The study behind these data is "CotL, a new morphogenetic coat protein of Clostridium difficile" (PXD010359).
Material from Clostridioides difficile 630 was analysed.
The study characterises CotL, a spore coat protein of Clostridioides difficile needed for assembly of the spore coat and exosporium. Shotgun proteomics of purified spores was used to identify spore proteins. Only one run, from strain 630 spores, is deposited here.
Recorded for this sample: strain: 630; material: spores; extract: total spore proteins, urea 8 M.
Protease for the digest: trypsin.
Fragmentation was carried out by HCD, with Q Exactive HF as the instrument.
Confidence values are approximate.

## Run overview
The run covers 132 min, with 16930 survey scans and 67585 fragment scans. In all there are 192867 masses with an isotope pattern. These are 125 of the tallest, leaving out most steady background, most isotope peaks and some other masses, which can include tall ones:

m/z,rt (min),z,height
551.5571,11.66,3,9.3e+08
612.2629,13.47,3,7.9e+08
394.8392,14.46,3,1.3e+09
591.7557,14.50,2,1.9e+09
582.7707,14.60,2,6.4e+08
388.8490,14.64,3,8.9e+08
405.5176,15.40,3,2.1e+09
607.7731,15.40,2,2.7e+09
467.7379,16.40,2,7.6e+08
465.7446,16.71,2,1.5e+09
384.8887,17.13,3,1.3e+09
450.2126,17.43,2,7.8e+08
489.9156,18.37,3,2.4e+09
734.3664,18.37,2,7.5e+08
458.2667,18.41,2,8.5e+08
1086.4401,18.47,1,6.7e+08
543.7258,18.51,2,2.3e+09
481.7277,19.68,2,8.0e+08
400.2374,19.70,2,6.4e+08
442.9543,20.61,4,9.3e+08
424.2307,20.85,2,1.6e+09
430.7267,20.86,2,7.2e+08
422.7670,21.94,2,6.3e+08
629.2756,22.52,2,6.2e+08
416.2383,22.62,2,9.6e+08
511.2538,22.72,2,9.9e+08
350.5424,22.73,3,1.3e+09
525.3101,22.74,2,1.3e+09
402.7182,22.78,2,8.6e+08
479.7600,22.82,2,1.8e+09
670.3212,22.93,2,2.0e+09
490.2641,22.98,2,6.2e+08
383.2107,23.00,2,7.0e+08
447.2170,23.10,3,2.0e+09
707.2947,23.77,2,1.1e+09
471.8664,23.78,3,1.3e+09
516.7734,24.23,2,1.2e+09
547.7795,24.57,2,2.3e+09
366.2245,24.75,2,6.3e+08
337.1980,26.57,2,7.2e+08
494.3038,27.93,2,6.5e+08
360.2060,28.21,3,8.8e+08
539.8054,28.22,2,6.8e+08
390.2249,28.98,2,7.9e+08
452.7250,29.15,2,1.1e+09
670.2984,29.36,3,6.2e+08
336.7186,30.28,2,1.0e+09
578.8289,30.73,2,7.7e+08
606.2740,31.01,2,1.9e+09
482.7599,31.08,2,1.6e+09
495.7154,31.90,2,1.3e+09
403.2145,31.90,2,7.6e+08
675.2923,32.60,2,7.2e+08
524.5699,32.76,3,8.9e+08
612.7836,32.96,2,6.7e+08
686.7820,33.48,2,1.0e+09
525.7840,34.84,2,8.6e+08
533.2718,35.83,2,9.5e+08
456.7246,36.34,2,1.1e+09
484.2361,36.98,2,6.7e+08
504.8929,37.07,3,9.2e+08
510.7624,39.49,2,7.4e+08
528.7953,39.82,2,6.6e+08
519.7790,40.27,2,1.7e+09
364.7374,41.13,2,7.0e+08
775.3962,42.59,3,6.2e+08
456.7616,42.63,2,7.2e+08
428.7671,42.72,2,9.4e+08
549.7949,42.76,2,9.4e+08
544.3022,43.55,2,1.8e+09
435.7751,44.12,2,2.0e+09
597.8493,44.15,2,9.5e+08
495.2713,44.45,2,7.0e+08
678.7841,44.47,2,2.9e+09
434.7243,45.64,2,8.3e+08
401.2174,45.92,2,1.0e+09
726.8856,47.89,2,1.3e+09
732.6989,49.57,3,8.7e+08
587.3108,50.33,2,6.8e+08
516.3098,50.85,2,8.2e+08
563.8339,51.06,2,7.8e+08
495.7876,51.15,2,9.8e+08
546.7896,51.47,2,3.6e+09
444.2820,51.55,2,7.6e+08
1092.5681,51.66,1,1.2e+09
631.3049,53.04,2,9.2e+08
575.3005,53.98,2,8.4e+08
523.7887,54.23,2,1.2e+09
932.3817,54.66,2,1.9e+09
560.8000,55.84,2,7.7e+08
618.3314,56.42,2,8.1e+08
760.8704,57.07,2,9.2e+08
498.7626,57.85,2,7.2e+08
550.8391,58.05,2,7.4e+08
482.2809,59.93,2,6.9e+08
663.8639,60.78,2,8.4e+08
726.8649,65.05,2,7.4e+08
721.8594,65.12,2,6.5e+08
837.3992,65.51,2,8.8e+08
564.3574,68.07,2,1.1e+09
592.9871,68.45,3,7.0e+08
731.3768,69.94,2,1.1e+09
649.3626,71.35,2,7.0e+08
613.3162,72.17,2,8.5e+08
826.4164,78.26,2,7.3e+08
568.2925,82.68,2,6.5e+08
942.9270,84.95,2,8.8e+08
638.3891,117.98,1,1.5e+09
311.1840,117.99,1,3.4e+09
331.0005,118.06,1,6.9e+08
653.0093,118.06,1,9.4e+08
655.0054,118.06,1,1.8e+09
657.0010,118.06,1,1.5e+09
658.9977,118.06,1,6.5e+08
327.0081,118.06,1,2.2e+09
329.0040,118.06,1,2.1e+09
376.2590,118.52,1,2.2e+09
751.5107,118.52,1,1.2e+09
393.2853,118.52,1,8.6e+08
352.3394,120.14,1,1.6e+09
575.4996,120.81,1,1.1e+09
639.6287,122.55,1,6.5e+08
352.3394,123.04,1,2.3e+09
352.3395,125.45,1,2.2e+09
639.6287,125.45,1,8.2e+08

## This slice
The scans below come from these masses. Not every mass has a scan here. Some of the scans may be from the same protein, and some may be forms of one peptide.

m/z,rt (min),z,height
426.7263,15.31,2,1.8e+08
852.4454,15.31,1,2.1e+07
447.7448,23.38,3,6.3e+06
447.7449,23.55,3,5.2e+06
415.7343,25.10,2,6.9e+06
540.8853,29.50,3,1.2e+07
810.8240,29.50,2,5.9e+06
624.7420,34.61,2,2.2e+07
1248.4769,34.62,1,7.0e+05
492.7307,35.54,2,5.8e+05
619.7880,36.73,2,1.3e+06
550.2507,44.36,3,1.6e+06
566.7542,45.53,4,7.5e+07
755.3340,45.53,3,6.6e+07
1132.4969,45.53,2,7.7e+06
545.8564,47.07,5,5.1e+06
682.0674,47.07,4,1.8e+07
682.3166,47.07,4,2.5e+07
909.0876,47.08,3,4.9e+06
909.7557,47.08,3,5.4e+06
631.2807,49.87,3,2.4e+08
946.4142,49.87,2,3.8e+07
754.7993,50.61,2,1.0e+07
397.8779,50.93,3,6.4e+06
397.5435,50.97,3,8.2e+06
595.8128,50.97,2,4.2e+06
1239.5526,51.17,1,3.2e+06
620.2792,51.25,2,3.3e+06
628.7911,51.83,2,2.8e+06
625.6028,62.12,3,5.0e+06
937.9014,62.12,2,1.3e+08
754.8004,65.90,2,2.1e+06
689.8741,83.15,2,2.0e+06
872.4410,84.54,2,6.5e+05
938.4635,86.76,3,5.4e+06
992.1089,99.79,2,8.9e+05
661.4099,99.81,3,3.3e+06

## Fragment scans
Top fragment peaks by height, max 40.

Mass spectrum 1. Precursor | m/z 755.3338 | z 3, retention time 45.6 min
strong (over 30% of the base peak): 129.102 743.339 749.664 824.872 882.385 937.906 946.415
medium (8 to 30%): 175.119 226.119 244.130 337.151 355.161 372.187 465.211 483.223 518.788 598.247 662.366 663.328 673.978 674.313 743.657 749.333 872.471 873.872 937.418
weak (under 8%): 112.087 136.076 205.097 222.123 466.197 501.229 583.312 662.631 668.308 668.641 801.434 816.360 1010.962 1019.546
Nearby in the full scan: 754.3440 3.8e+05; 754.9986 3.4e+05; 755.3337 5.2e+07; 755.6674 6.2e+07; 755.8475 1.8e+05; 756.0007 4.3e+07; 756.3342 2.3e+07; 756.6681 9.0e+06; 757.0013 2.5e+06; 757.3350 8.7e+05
Peptide: EDKQDYC(+57.02)C(+57.02)EFARPYINR (99%)
Protein: Spore coat associated protein JA (CotJA) (CD630_05960, Q189D6)
Fragment ions: 112.087 is imm R-NH3 | 136.076 is imm Y | 175.119 is y1 | 244.130 is int(DK) | 355.161 is b3-H2O | 372.187 is int(DKQ) | 483.223 is b4-H2O | 501.229 is b4 | 518.788 is y8^2+ | 583.312 is y9^2+ | 598.247 is b5-H2O | 662.366 is y5 | 663.328 is y10^2+ | 673.978 is y15^3+ | 674.313 is y15^3+ 13C | 743.339 is y11^2+ | 749.333 is precursor-H2O^3+ | 749.664 is precursor-NH3^3+ | 801.434 is y6-NH3 | 816.360 is y12-NH3^2+ | 824.872 is y12^2+ | 872.471 is y7-NH3 | 873.872 is y13-NH3^2+ | 882.385 is y13^2+ | 937.418 is y14-H2O^2+ | 937.906 is y14-NH3^2+ | 946.415 is y14^2+ | 1019.546 is y8-NH3

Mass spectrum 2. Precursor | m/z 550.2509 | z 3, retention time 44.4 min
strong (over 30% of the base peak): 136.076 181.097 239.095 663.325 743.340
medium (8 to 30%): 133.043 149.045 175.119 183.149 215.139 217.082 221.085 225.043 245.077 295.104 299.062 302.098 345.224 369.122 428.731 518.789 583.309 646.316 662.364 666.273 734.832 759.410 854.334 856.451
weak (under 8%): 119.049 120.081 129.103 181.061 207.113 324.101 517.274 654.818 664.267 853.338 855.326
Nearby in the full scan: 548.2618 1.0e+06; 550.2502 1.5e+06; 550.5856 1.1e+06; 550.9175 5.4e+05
Relative to scan 1, this peptide measures about 615.25 Da lighter. The peaks in common include that scan's y1, y5, y8^2+, y9^2+, y10^2+ and y11^2+.
Peptide: YC(+57.02)C(+57.02)EFARPYINR (99%)
Protein: Spore coat associated protein JA (CotJA) (CD630_05960, Q189D6)
Fragment ions: 120.081 is imm F | 133.043 is imm C(cam) | 136.076 is imm Y | 175.119 is y1 | 324.101 is b2 | 518.789 is y8^2+ | 583.309 is y9^2+ | 654.818 is y10-NH3^2+ | 662.364 is y5 | 663.325 is y10^2+ | 734.832 is y11-NH3^2+ | 743.340 is y11^2+

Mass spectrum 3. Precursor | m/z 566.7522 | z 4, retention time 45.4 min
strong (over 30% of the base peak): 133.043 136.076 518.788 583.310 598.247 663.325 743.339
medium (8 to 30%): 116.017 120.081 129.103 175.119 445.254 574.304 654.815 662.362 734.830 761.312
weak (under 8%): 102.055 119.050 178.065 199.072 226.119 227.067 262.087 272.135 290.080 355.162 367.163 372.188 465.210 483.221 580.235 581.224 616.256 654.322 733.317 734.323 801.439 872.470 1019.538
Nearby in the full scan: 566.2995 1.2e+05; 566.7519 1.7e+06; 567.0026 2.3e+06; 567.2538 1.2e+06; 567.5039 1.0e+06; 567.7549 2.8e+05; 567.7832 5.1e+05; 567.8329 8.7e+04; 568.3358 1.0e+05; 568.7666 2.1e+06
Same neutral mass as scan 1, at another charge and at about the same time. The peaks in common include scan 1's y1, y5, y8^2+, y9^2+, y10^2+ and y11^2+.
Peptide: EDKQDYC(+57.02)C(+57.02)EFARPYINR (99%)
Protein: Spore coat associated protein JA (CotJA) (CD630_05960, Q189D6)
Fragment ions: 102.055 is a1 | 120.081 is imm F | 133.043 is imm C(cam) | 136.076 is imm Y | 175.119 is y1 | 227.067 is b2-H2O | 262.087 is int(C(+57.02)E-CO) | 272.135 is y2-NH3 | 290.080 is int(C(+57.02)E) | 355.162 is b3-H2O | 372.188 is int(DKQ) | 445.254 is y7^2+ | 483.221 is b4-H2O | 518.788 is y8^2+ | 574.304 is y9-H2O^2+ | 583.310 is y9^2+ | 598.247 is b5-H2O | 616.256 is b5 | 654.322 is y10-H2O^2+ | 654.815 is y10-NH3^2+ | 662.362 is y5 | 663.325 is y10^2+ | 734.830 is y11-NH3^2+ | 743.339 is y11^2+ | 761.312 is b6-H2O | 801.439 is y6-NH3 | 872.470 is y7-NH3 | 1019.538 is y8-NH3

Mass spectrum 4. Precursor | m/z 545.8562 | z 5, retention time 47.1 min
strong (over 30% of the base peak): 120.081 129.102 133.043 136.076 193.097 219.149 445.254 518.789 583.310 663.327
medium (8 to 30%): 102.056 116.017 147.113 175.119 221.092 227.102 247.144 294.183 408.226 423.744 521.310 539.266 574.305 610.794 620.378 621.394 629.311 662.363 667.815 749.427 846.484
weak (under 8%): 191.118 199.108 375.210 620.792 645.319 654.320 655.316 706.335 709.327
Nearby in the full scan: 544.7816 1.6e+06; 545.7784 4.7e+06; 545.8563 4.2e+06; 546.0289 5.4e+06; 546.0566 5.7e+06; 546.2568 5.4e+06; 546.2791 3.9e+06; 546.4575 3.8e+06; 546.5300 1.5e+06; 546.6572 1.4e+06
Relative to scan 3, the neutral mass is about 461.26 Da heavier. Recurring here: scan 3's y1, y5, y7^2+, y8^2+, y9^2+ and y10^2+.
Peptide: GYLKEDKQDYC(+57.02)C(+57.02)EFARPYINR (99%)
Protein: Spore coat associated protein JA (CotJA) (CD630_05960, Q189D6)
Fragment ions: 102.056 is imm E | 120.081 is imm F | 133.043 is imm C(cam) | 136.076 is imm Y | 175.119 is y1 | 193.097 is a2 | 221.092 is b2 | 445.254 is y7^2+ | 518.789 is y8^2+ | 539.266 is b9^2+ | 574.305 is y9-H2O^2+ | 583.310 is y9^2+ | 620.792 is b10^2+ | 654.320 is y10-H2O^2+ | 662.363 is y5 | 663.327 is y10^2+ | 706.335 is b6

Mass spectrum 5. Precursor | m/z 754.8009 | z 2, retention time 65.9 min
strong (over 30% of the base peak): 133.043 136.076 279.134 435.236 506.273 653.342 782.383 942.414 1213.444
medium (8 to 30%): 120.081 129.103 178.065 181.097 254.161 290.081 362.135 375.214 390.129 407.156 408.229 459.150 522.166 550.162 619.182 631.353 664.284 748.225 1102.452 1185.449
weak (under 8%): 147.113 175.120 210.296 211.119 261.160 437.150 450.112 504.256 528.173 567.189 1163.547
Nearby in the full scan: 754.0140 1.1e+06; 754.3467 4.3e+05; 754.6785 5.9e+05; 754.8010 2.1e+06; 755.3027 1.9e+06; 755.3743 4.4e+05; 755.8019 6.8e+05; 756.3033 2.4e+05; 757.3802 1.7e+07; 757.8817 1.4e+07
Peptide: QDYC(+57.02)C(+57.02)EFARPY (99%)
Protein: Spore coat associated protein JA (CotJA) (CD630_05960, Q189D6)
Fragment ions: 120.081 is imm F | 133.043 is imm C(cam) | 136.076 is imm Y | 254.161 is int(RP) | 279.134 is y2 | 290.081 is int(C(+57.02)E) | 375.214 is int(FAR) | 390.129 is b3-NH3 | 407.156 is b3 | 435.236 is y3 | 437.150 is int(C(+57.02)EF) | 450.112 is int(C(+57.02)C(+57.02)E) | 504.256 is int(EFAR) | 506.273 is y4 | 550.162 is b4-NH3 | 567.189 is b4 | 653.342 is y5 | 782.383 is y6 | 942.414 is y7 | 1102.452 is y8 | 1213.444 is b9-NH3

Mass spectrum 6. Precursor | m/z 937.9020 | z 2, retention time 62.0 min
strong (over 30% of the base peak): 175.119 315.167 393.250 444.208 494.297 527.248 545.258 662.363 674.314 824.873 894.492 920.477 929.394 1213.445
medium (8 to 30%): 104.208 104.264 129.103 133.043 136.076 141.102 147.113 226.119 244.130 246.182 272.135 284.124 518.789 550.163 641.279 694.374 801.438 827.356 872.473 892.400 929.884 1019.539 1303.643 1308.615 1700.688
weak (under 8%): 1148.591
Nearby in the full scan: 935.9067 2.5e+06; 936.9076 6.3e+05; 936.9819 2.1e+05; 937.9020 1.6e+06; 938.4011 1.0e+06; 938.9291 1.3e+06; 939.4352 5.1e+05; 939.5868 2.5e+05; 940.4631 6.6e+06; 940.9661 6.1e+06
Against scan 2, this peptide measures about 226.06 Da heavier. Shared peaks include that scan's y1, y5 and y8^2+. Shifted by that mass: scan 2's b2 to 550.163 (b4 here).
Peptide: (-17.03)-QDYC(+57.02)C(+57.02)EFARPYINR (90%)
Protein: Spore coat associated protein JA (CotJA) (CD630_05960, Q189D6)
Fragment ions: 133.043 is imm C(cam) | 136.076 is imm Y | 175.119 is y1 | 272.135 is y2-NH3 | 518.789 is y8^2+ | 550.163 is b4 | 662.363 is y5 | 801.438 is y6-NH3 | 824.873 is y12^2+ | 872.473 is y7-NH3 | 929.394 is precursor-NH3^2+ | 1019.539 is y8-NH3 | 1148.591 is y9-NH3 | 1213.445 is b9 | 1308.615 is y10-NH3 | 1700.688 is b13

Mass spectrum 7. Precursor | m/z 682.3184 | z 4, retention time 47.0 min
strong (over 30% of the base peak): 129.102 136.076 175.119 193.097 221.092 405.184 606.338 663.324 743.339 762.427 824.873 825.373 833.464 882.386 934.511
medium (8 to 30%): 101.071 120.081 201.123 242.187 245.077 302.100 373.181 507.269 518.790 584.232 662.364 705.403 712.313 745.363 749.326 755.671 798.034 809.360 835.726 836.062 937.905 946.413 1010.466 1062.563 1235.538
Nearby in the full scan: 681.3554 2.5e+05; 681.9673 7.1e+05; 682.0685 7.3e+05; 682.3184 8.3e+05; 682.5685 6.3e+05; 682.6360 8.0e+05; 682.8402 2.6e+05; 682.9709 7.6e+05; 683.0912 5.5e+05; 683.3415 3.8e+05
Peptide: GYLKEDKQDYC(+57.02)C(+57.02)EFARPYINR with an M+1 precursor (99%)
Protein: Spore coat associated protein JA (CotJA) (CD630_05960, Q189D6)
Fragment ions: 101.071 is imm Q | 120.081 is imm F | 136.076 is imm Y | 175.119 is y1 | 193.097 is a2 | 221.092 is b2 | 242.187 is int(LK) | 245.077 is int(ED) | 518.790 is y8^2+ | 662.364 is y5 | 663.324 is y10^2+ | 712.313 is y16^3+ | 743.339 is y11^2+ | 798.034 is y18^3+ | 824.873 is y12^2+ | 825.373 is y12^2+ 13C | 835.726 is y19^3+ | 836.062 is y19^3+ 13C | 882.386 is y13^2+ | 937.905 is y14-NH3^2+ | 946.413 is y14^2+ | 1010.466 is y15^2+

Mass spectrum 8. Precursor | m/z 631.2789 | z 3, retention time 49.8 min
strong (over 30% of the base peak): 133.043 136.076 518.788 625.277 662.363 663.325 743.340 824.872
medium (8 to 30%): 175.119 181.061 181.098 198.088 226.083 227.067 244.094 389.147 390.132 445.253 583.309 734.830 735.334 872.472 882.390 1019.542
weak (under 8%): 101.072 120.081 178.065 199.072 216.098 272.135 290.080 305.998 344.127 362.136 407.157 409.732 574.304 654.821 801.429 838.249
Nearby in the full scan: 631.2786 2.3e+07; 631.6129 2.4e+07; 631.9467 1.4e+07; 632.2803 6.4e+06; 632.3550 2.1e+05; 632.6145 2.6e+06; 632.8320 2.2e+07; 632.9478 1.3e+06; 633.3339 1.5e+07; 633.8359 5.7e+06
Against scan 6, this peptide measures about 17.03 Da heavier. Recurring here: that scan's y1, y5, y8^2+ and y12^2+.
Peptide: QDYC(+57.02)C(+57.02)EFARPYINR (99%)
Protein: Spore coat associated protein JA (CotJA) (CD630_05960, Q189D6)
Fragment ions: 101.072 is a1 | 120.081 is imm F | 133.043 is imm C(cam) | 136.076 is imm Y | 175.119 is y1 | 216.098 is a2 | 226.083 is b2-H2O | 227.067 is b2-NH3 | 244.094 is b2 | 272.135 is y2-NH3 | 290.080 is int(C(+57.02)E) | 389.147 is b3-H2O | 390.132 is b3-NH3 | 407.157 is b3 | 409.732 is y6^2+ | 445.253 is y7^2+ | 518.788 is y8^2+ | 574.304 is y9-H2O^2+ | 583.309 is y9^2+ | 625.277 is precursor-H2O^3+ | 662.363 is y5 | 663.325 is y10^2+ | 734.830 is y11-NH3^2+ | 735.334 is y11-NH3^2+ 13C | 743.340 is y11^2+ | 824.872 is y12^2+ | 838.249 is b6-H2O | 872.472 is y7-NH3 | 882.390 is y13^2+ | 1019.542 is y8-NH3

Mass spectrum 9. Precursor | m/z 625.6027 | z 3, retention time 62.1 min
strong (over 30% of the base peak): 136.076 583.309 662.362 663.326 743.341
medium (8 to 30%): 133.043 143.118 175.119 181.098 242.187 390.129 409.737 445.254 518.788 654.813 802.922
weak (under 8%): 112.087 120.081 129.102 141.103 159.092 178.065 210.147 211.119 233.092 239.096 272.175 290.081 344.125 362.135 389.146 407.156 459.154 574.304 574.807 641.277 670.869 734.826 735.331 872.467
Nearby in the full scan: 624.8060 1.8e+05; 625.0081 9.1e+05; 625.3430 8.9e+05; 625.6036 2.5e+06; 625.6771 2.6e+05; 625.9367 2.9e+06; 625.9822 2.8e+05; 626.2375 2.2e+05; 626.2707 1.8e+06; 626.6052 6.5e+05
Same neutral mass as scan 6, in a different charge state and at about the same time. The peaks in common include scan 6's y1, y5 and y8^2+.
Peptide: (-17.03)-QDYC(+57.02)C(+57.02)EFARPYINR (99%)
Protein: Spore coat associated protein JA (CotJA) (CD630_05960, Q189D6)
Fragment ions: 112.087 is imm R-NH3 | 120.081 is imm F | 133.043 is imm C(cam) | 136.076 is imm Y | 175.119 is y1 | 290.081 is int(C(+57.02)E) | 362.135 is a3 | 390.129 is b3 | 409.737 is y6^2+ | 445.254 is y7^2+ | 518.788 is y8^2+ | 574.304 is y9-H2O^2+ | 574.807 is y9-H2O^2+ 13C | 583.309 is y9^2+ | 654.813 is y10-NH3^2+ | 662.362 is y5 | 663.326 is y10^2+ | 734.826 is y11-NH3^2+ | 735.331 is y11-NH3^2+ 13C | 743.341 is y11^2+ | 872.467 is y7-NH3

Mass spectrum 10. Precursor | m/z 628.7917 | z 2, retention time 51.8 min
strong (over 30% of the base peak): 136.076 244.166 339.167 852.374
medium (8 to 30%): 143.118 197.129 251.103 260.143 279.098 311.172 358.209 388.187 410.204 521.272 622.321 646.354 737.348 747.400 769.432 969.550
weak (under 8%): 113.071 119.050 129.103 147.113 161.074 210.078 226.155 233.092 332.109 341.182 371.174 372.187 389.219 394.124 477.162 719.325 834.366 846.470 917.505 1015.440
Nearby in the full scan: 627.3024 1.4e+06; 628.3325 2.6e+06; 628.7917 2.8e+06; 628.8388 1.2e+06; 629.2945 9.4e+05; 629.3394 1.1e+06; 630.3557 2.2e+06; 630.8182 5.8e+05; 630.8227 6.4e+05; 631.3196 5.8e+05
Peptide: QIYDDTYNPK (99%)
Protein: Spore coat associated protein JA (CotJA) (CD630_05960, Q189D6)
Fragment ions: 129.103 is y1-H2O | 136.076 is imm Y | 147.113 is y1 | 226.155 is y2-H2O | 244.166 is y2 | 251.103 is int(YD-CO) | 279.098 is int(YD) | 332.109 is int(DDT) | 341.182 is y3-NH3 | 358.209 is y3 | 388.187 is b3-NH3 | 394.124 is int(YDD) | 521.272 is y4 | 622.321 is y5 | 737.348 is y6 | 834.366 is y7-H2O | 852.374 is y7 | 1015.440 is y8

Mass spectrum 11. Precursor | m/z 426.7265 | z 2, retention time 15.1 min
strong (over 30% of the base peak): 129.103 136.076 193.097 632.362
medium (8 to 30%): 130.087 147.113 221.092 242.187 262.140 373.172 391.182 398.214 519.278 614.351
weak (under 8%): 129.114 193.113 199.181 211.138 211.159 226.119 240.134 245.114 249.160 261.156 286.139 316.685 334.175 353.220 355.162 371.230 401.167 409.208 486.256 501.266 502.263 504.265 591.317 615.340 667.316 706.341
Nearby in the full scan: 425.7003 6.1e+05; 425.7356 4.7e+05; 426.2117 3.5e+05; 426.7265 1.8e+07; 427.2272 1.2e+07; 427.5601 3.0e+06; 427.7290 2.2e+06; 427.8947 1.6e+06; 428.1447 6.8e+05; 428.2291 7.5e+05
Peptide: GYLKEDK (99%)
Protein: Spore coat associated protein JA (CotJA) (CD630_05960, Q189D6)
Fragment ions: 129.103 is y1-H2O | 130.087 is y1-NH3 | 136.076 is imm Y | 147.113 is y1 | 193.097 is a2 | 221.092 is b2 | 242.187 is int(LK) | 245.114 is y2-NH3 | 262.140 is y2 | 316.685 is y5^2+ | 334.175 is b3 | 353.220 is int(LKE-H2O) | 371.230 is int(LKE) | 373.172 is y3-H2O | 391.182 is y3 | 398.214 is y6^2+ | 486.256 is int(LKED) | 501.266 is y4-H2O | 519.278 is y4 | 591.317 is b5 | 614.351 is y5-H2O | 615.340 is y5-NH3 | 632.362 is y5 | 706.341 is b6

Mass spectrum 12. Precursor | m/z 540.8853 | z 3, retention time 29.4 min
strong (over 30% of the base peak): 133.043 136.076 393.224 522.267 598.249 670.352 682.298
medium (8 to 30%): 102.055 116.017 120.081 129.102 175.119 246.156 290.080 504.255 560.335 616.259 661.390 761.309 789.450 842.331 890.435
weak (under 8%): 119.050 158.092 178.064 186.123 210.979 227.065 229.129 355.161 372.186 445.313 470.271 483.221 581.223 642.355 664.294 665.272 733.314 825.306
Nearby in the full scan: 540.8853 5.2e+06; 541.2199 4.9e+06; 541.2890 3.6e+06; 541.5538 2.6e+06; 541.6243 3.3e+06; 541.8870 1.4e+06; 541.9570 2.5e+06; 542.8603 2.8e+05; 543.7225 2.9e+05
Peptide: EDKQDYC(+57.02)C(+57.02)EFAR (99%)
Protein: Spore coat associated protein JA (CotJA) (CD630_05960, Q189D6)
Fragment ions: 102.055 is a1 | 120.081 is imm F | 133.043 is imm C(cam) | 136.076 is imm Y | 158.092 is y1-NH3 | 175.119 is y1 | 227.065 is b2-H2O | 229.129 is y2-NH3 | 246.156 is y2 | 290.080 is int(C(+57.02)E) | 355.161 is b3-H2O | 372.186 is int(DKQ) | 393.224 is y3 | 483.221 is b4-H2O | 504.255 is y4-H2O | 522.267 is y4 | 598.249 is b5-H2O | 616.259 is b5 | 664.294 is y5-H2O | 665.272 is y5-NH3 | 682.298 is y5 | 761.309 is b6-H2O | 825.306 is y6-NH3 | 842.331 is y6

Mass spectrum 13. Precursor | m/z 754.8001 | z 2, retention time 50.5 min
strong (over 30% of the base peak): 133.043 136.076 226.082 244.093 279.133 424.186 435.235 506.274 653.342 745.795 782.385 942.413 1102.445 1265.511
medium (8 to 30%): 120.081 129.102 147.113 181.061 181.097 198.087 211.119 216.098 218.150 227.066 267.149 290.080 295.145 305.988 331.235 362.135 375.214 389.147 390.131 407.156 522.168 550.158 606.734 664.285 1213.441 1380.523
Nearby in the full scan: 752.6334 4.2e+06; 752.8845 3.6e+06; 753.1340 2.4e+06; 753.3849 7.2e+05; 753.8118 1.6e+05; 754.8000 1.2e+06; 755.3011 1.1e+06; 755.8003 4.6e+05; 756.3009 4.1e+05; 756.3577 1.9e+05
Same precursor as scan 5, but 15 min earlier. Recurring here: that scan's b3, y2, y3, y4, y5, y6, y7 and y8.
Peptide: QDYC(+57.02)C(+57.02)EFARPY (99%)
Protein: Spore coat associated protein JA (CotJA) (CD630_05960, Q189D6)
Fragment ions: 120.081 is imm F | 133.043 is imm C(cam) | 136.076 is imm Y | 216.098 is a2 | 226.082 is b2-H2O | 227.066 is b2-NH3 | 244.093 is b2 | 279.133 is y2 | 290.080 is int(C(+57.02)E) | 375.214 is int(FAR) | 389.147 is b3-H2O | 390.131 is b3-NH3 | 407.156 is b3 | 435.235 is y3 | 506.274 is y4 | 550.158 is b4-NH3 | 606.734 is b9-H2O^2+ | 653.342 is y5 | 745.795 is precursor-H2O^2+ | 782.385 is y6 | 942.413 is y7 | 1102.445 is y8 | 1213.441 is b9-NH3 | 1265.511 is y9 | 1380.523 is y10

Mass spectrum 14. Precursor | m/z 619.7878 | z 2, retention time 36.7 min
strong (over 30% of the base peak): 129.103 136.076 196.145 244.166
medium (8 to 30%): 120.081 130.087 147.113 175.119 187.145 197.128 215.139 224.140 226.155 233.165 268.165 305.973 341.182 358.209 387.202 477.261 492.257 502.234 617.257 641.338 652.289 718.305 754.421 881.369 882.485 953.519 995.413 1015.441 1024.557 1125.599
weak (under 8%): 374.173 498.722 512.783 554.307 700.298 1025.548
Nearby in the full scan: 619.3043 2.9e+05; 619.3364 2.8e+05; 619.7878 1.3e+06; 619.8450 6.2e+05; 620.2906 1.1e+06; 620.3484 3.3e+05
Peptide: no reliable match

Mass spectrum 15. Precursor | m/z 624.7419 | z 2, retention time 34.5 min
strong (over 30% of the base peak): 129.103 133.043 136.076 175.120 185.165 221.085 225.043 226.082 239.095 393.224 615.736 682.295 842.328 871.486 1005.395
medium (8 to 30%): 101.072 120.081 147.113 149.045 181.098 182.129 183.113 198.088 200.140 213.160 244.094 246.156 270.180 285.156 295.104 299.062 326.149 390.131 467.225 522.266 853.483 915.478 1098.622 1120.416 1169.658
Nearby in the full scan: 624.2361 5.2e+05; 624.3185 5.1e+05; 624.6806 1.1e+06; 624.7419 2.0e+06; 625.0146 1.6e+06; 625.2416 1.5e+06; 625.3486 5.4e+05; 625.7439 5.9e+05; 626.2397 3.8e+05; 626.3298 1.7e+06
Against scan 13, this peptide measures about 260.12 Da lighter. Recurring here: scan 13's b2. Moved by the same mass: that scan's y3 to 175.120 (y1 here), y4 to 246.156 (y2 here), y5 to 393.224 (y3 here), y6 to 522.266 (y4 here), y7 to 682.295 (y5 here).
Peptide: QDYC(+57.02)C(+57.02)EFAR (99%)
Protein: Spore coat associated protein JA (CotJA) (CD630_05960, Q189D6)
Fragment ions: 101.072 is a1 | 120.081 is imm F | 133.043 is imm C(cam) | 136.076 is imm Y | 175.120 is y1 | 226.082 is b2-H2O | 244.094 is b2 | 246.156 is y2 | 390.131 is b3-NH3 | 393.224 is y3 | 522.266 is y4 | 615.736 is precursor-H2O^2+ | 682.295 is y5 | 842.328 is y6 | 1005.395 is y7 | 1120.416 is y8

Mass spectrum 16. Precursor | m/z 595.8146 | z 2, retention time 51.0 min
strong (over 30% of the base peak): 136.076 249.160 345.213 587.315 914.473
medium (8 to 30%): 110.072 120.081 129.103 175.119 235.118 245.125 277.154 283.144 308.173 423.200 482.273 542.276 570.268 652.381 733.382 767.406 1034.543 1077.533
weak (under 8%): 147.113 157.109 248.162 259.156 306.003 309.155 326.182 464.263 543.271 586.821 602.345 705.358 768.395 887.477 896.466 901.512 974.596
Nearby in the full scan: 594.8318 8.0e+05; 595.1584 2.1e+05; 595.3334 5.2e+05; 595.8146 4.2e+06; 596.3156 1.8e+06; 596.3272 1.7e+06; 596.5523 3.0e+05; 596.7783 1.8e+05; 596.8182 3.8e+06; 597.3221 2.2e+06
Peptide: LYFDGLHPTK (99%)
Protein: Esterase, SGNH hydrolase-type (CD630_15760, Q186D1)
Fragment ions: 110.072 is imm H | 120.081 is imm F | 129.103 is y1-H2O | 136.076 is imm Y | 147.113 is y1 | 235.118 is int(HP) | 248.162 is y2 | 249.160 is a2 | 277.154 is b2 | 308.173 is int(GLH) | 345.213 is y3 | 423.200 is int(DGLH) | 464.263 is y4-H2O | 482.273 is y4 | 652.381 is y6 | 767.406 is y7 | 896.466 is y8-H2O | 914.473 is y8 | 1077.533 is y9

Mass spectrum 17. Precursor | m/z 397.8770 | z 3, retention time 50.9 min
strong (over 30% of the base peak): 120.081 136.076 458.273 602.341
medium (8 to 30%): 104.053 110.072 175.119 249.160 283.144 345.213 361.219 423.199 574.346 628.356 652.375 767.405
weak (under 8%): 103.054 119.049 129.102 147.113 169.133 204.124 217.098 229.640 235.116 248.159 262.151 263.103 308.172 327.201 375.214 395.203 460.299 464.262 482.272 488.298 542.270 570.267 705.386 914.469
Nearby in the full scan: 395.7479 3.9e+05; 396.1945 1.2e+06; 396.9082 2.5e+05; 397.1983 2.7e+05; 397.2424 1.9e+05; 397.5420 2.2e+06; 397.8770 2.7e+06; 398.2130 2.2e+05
Peptide: LYFDGLHPTK with an M+1 precursor (99%)
Protein: Esterase, SGNH hydrolase-type (CD630_15760, Q186D1)
Fragment ions: 110.072 is imm H | 120.081 is imm F | 129.102 is y1-H2O | 136.076 is imm Y | 147.113 is y1 | 248.159 is y2 | 249.160 is a2 | 263.103 is int(FD) | 308.172 is int(GLH) | 327.201 is y3-H2O | 345.213 is y3 | 423.199 is int(DGLH) | 464.262 is y4-H2O | 482.272 is y4 | 652.375 is y6 | 767.405 is y7 | 914.469 is y8

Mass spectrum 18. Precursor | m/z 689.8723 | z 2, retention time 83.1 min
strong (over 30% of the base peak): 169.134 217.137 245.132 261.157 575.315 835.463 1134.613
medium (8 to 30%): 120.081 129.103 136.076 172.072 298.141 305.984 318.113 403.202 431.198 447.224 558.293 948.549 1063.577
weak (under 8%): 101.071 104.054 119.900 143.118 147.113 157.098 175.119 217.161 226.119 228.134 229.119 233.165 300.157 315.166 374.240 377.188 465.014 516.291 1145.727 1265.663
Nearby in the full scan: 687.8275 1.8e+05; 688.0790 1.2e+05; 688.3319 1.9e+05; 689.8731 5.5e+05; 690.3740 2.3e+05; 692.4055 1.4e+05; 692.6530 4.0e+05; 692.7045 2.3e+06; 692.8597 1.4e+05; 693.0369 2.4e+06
Peptide: IMADIFINSINK (99%)
Protein: Esterase, SGNH hydrolase-type (CD630_15760, Q186D1)
Fragment ions: 104.054 is imm M | 120.081 is imm F | 129.103 is y1-H2O | 147.113 is y1 | 217.137 is a2 | 228.134 is int(IN) | 229.119 is int(DI) | 245.132 is b2 | 261.157 is y2 | 300.157 is int(ADI) | 315.166 is int(INS) | 318.113 is int(MAD) | 374.240 is y3 | 403.202 is a4 | 431.198 is b4 | 447.224 is int(ADIF) | 558.293 is y5-NH3 | 575.315 is y5 | 835.463 is y7 | 948.549 is y8 | 1063.577 is y9 | 1134.613 is y10 | 1265.663 is y11

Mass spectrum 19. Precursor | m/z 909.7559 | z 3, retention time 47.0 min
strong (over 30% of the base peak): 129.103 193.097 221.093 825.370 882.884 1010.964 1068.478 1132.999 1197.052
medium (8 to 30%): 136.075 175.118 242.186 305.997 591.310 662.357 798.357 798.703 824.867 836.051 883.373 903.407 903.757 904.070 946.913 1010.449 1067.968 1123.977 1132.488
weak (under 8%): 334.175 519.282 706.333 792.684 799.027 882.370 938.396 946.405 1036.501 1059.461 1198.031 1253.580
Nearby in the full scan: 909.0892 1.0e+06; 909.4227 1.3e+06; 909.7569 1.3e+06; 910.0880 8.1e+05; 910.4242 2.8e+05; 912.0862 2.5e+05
Peptide: GYLKEDKQDYC(+57.02)C(+57.02)EFARPYINR with an M+2 precursor (99%)
Protein: Spore coat associated protein JA (CotJA) (CD630_05960, Q189D6)
Fragment ions: 136.075 is imm Y | 175.118 is y1 | 193.097 is a2 | 221.093 is b2 | 334.175 is b3 | 591.310 is b5 | 662.357 is y5 | 706.333 is b6 | 824.867 is y12^2+ | 825.370 is y12^2+ 13C | 882.370 is y13^2+ | 903.407 is precursor-NH3^3+ | 946.405 is y14^2+ | 946.913 is y14^2+ 13C | 1010.449 is y15^2+ | 1059.461 is y16-NH3^2+ | 1067.968 is y16^2+ | 1068.478 is y16^2+ 13C | 1123.977 is y17-NH3^2+ | 1132.488 is y17^2+ | 1132.999 is y17^2+ 13C

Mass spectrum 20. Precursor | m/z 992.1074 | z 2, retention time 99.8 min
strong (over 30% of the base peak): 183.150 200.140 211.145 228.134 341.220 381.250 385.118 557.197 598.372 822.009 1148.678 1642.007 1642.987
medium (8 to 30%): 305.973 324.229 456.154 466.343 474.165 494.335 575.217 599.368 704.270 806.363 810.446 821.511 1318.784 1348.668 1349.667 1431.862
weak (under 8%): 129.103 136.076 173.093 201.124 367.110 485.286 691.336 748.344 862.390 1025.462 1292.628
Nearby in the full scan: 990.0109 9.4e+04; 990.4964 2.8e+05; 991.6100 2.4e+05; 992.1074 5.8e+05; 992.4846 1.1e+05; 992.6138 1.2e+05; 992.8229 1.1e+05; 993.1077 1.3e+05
Peptide: NIIPIIGIPLKPDIPNVR with an M+1 precursor (90%)
Protein: Esterase, SGNH hydrolase-type (CD630_15760, Q186D1)
Fragment ions: 183.150 is int(IP-CO) | 200.140 is a2 | 211.145 is int(IP) | 228.134 is b2 | 324.229 is int(IIP) | 341.220 is b3 | 381.250 is int(PIIG) | 485.286 is y4 | 494.335 is int(PIIGI) | 598.372 is y5 | 810.446 is y7 | 821.511 is y15^2+ | 822.009 is y15^2+ 13C | 1148.678 is y10 | 1318.784 is y12 | 1431.862 is y13 | 1642.007 is y15

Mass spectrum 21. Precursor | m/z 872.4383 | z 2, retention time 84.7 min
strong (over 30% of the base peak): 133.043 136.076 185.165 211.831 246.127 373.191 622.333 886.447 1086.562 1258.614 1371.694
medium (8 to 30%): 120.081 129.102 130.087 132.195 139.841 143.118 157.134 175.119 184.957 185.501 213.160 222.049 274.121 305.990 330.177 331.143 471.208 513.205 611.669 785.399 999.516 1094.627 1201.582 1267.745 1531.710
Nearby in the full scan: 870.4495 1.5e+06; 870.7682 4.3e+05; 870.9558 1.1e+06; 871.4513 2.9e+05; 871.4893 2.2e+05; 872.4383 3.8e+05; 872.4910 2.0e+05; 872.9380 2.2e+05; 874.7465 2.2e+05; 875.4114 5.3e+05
Peptide: IVC(+57.02)LGDSLTYGFGVSR (99%)
Protein: Esterase, SGNH hydrolase-type (CD630_15760, Q186D1)
Fragment ions: 120.081 is imm F | 133.043 is imm C(cam) | 136.076 is imm Y | 175.119 is y1 | 185.165 is a2 | 213.160 is b2 | 246.127 is int(C(+57.02)L-CO) | 274.121 is int(C(+57.02)L) | 331.143 is int(C(+57.02)LG) | 373.191 is b3 | 622.333 is y6 | 785.399 is y7 | 886.447 is y8 | 999.516 is y9 | 1086.562 is y10 | 1201.582 is y11 | 1258.614 is y12 | 1371.694 is y13 | 1531.710 is y14

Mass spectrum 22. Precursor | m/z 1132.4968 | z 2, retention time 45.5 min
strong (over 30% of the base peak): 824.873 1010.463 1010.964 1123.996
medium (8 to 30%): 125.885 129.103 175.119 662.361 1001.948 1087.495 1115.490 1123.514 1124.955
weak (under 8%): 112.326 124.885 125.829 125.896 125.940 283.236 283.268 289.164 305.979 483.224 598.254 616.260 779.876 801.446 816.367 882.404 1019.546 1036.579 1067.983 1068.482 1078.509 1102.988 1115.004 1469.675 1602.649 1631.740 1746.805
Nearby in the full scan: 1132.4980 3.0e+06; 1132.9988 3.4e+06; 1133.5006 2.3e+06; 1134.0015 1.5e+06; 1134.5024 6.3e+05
Same neutral mass as scan 1, in a different charge state and at about the same time. Shared peaks include that scan's y1, y5 and y12^2+.
Peptide: EDKQDYC(+57.02)C(+57.02)EFARPYINR (90%)
Protein: Spore coat associated protein JA (CotJA) (CD630_05960, Q189D6)
Fragment ions: 175.119 is y1 | 289.164 is y2 | 483.224 is b4-H2O | 598.254 is b5-H2O | 616.260 is b5 | 662.361 is y5 | 801.446 is y6-NH3 | 816.367 is y12-NH3^2+ | 824.873 is y12^2+ | 1001.948 is y15-NH3^2+ | 1010.463 is y15^2+ | 1010.964 is y15^2+ 13C | 1019.546 is y8-NH3 | 1036.579 is y8 | 1067.983 is y16^2+ | 1068.482 is y16^2+ 13C | 1123.996 is precursor-NH3^2+ | 1602.649 is b12 | 1631.740 is y12-NH3

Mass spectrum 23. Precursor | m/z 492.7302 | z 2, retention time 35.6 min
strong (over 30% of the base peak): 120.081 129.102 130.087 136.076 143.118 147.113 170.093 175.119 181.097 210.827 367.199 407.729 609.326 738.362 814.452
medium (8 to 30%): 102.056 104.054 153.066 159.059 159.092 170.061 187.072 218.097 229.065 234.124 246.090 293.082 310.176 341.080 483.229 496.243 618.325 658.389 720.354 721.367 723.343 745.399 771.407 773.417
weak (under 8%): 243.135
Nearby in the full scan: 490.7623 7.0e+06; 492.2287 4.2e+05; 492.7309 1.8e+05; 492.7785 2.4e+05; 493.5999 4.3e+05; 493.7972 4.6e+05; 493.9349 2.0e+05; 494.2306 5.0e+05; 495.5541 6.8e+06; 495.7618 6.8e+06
Peptide: NMELEGYK with an M+1 precursor (99%)
Protein: Esterase, SGNH hydrolase-type (CD630_15760, Q186D1)
Fragment ions: 102.056 is imm E | 104.054 is imm M | 129.102 is y1-H2O | 130.087 is y1-NH3 | 136.076 is imm Y | 147.113 is y1 | 218.097 is a2 | 229.065 is b2-NH3 | 246.090 is b2 | 310.176 is y2 | 367.199 is y3 | 483.229 is precursor-H2O^2+ | 496.243 is y4 | 609.326 is y5 | 720.354 is y6-H2O | 738.362 is y6

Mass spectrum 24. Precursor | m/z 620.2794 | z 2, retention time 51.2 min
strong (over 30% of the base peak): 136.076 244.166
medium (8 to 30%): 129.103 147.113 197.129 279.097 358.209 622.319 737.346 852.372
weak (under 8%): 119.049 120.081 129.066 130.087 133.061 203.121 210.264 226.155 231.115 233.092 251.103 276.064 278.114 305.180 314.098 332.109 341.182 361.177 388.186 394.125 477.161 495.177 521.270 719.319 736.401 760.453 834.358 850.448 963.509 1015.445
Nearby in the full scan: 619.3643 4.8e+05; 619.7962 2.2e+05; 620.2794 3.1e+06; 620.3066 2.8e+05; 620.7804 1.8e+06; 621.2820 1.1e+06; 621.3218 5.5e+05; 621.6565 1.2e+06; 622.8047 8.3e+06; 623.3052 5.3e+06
Against scan 10, the neutral mass is about 17.02 Da lighter. Shared peaks include that scan's y1, y2, y3, y4, y5, y6, y7 and y8.
Peptide: (-17.03)-QIYDDTYNPK (99%)
Protein: Spore coat associated protein JA (CotJA) (CD630_05960, Q189D6)
Fragment ions: 129.103 is y1-H2O | 130.087 is y1-NH3 | 136.076 is imm Y | 147.113 is y1 | 197.129 is a2 | 226.155 is y2-H2O | 244.166 is y2 | 251.103 is int(YD-CO) | 278.114 is int(YN) | 279.097 is int(YD) | 314.098 is int(DDT-H2O) | 332.109 is int(DDT) | 341.182 is y3-NH3 | 358.209 is y3 | 388.186 is b3 | 394.125 is int(YDD) | 521.270 is y4 | 622.319 is y5 | 737.346 is y6 | 834.358 is y7-H2O | 852.372 is y7 | 1015.445 is y8

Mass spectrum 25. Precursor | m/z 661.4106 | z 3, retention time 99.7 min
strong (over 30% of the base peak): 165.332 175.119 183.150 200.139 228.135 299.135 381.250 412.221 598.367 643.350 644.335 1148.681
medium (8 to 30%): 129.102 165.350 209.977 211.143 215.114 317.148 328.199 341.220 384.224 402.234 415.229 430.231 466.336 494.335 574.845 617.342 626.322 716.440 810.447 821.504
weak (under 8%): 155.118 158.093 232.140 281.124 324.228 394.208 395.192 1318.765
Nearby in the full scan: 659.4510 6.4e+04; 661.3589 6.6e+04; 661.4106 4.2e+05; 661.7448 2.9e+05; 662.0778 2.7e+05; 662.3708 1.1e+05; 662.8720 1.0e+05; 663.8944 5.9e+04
Peptide: NIIPIIGIPLKPDIPNVR (90%)
Protein: Esterase, SGNH hydrolase-type (CD630_15760, Q186D1)
Fragment ions: 158.093 is y1-NH3 | 175.119 is y1 | 183.150 is int(IP-CO) | 200.139 is a2 | 211.143 is int(IP) | 228.135 is b2 | 324.228 is int(IIP) | 341.220 is b3 | 381.250 is int(PIIG) | 494.335 is int(PIIGI) | 574.845 is y10^2+ | 598.367 is y5 | 716.440 is y13^2+ | 810.447 is y7 | 821.504 is y15^2+ | 1148.681 is y10

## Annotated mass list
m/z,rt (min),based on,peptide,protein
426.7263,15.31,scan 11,GYLKEDK,Spore coat associated protein JA (CotJA) (Q189D6)
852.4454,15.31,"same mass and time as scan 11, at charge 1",GYLKEDK,Spore coat associated protein JA (CotJA) (Q189D6)
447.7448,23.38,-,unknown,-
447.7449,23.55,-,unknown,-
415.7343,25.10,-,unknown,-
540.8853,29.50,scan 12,EDKQDYC(+57.02)C(+57.02)EFAR,Spore coat associated protein JA (CotJA) (Q189D6)
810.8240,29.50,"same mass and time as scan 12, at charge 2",EDKQDYC(+57.02)C(+57.02)EFAR,Spore coat associated protein JA (CotJA) (Q189D6)
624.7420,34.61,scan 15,QDYC(+57.02)C(+57.02)EFAR,Spore coat associated protein JA (CotJA) (Q189D6)
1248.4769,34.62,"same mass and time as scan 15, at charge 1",QDYC(+57.02)C(+57.02)EFAR,Spore coat associated protein JA (CotJA) (Q189D6)
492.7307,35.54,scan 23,NMELEGYK with an M+1 precursor,"Esterase, SGNH hydrolase-type (Q186D1)"
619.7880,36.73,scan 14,unknown,-
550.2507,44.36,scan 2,YC(+57.02)C(+57.02)EFARPYINR,Spore coat associated protein JA (CotJA) (Q189D6)
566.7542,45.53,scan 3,EDKQDYC(+57.02)C(+57.02)EFARPYINR,Spore coat associated protein JA (CotJA) (Q189D6)
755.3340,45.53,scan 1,EDKQDYC(+57.02)C(+57.02)EFARPYINR,Spore coat associated protein JA (CotJA) (Q189D6)
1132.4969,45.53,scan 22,EDKQDYC(+57.02)C(+57.02)EFARPYINR,Spore coat associated protein JA (CotJA) (Q189D6)
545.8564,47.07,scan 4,GYLKEDKQDYC(+57.02)C(+57.02)EFARPYINR,Spore coat associated protein JA (CotJA) (Q189D6)
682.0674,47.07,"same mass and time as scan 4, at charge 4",GYLKEDKQDYC(+57.02)C(+57.02)EFARPYINR,Spore coat associated protein JA (CotJA) (Q189D6)
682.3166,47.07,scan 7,GYLKEDKQDYC(+57.02)C(+57.02)EFARPYINR with an M+1 precursor,Spore coat associated protein JA (CotJA) (Q189D6)
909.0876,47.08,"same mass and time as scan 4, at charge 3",GYLKEDKQDYC(+57.02)C(+57.02)EFARPYINR,Spore coat associated protein JA (CotJA) (Q189D6)
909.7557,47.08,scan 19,GYLKEDKQDYC(+57.02)C(+57.02)EFARPYINR with an M+2 precursor,Spore coat associated protein JA (CotJA) (Q189D6)
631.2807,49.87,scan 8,QDYC(+57.02)C(+57.02)EFARPYINR,Spore coat associated protein JA (CotJA) (Q189D6)
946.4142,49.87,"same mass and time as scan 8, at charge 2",QDYC(+57.02)C(+57.02)EFARPYINR,Spore coat associated protein JA (CotJA) (Q189D6)
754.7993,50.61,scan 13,QDYC(+57.02)C(+57.02)EFARPY,Spore coat associated protein JA (CotJA) (Q189D6)
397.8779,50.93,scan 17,LYFDGLHPTK with an M+1 precursor,"Esterase, SGNH hydrolase-type (Q186D1)"
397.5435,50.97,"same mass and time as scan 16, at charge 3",LYFDGLHPTK,"Esterase, SGNH hydrolase-type (Q186D1)"
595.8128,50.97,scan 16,LYFDGLHPTK,"Esterase, SGNH hydrolase-type (Q186D1)"
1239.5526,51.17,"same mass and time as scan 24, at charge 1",(-17.03)-QIYDDTYNPK,Spore coat associated protein JA (CotJA) (Q189D6)
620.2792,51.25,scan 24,(-17.03)-QIYDDTYNPK,Spore coat associated protein JA (CotJA) (Q189D6)
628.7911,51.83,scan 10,QIYDDTYNPK,Spore coat associated protein JA (CotJA) (Q189D6)
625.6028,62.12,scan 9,(-17.03)-QDYC(+57.02)C(+57.02)EFARPYINR,Spore coat associated protein JA (CotJA) (Q189D6)
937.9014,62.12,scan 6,(-17.03)-QDYC(+57.02)C(+57.02)EFARPYINR,Spore coat associated protein JA (CotJA) (Q189D6)
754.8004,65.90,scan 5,QDYC(+57.02)C(+57.02)EFARPY,Spore coat associated protein JA (CotJA) (Q189D6)
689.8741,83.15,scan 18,IMADIFINSINK,"Esterase, SGNH hydrolase-type (Q186D1)"
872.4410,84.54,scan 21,IVC(+57.02)LGDSLTYGFGVSR,"Esterase, SGNH hydrolase-type (Q186D1)"
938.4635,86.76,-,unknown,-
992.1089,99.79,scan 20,NIIPIIGIPLKPDIPNVR with an M+1 precursor,"Esterase, SGNH hydrolase-type (Q186D1)"
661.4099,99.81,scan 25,NIIPIIGIPLKPDIPNVR,"Esterase, SGNH hydrolase-type (Q186D1)"

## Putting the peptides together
- Scans 1, 2, 3, 4, 5, 6, 7, 8, 9, 10, 11, 12, 13, 15, 19, 22 and 24: 9 peptides of Spore coat associated protein JA (CotJA) (CD630_05960, Q189D6). These scans cover residues 2-32 of its 73 residues.
- Scans 16, 17, 18, 20, 21, 23 and 25: 5 peptides of Esterase, SGNH hydrolase-type (CD630_15760, Q186D1). These scans cover residues 3-18, 96-113, 157-164, 166-175 and 180-191 of its 196 residues.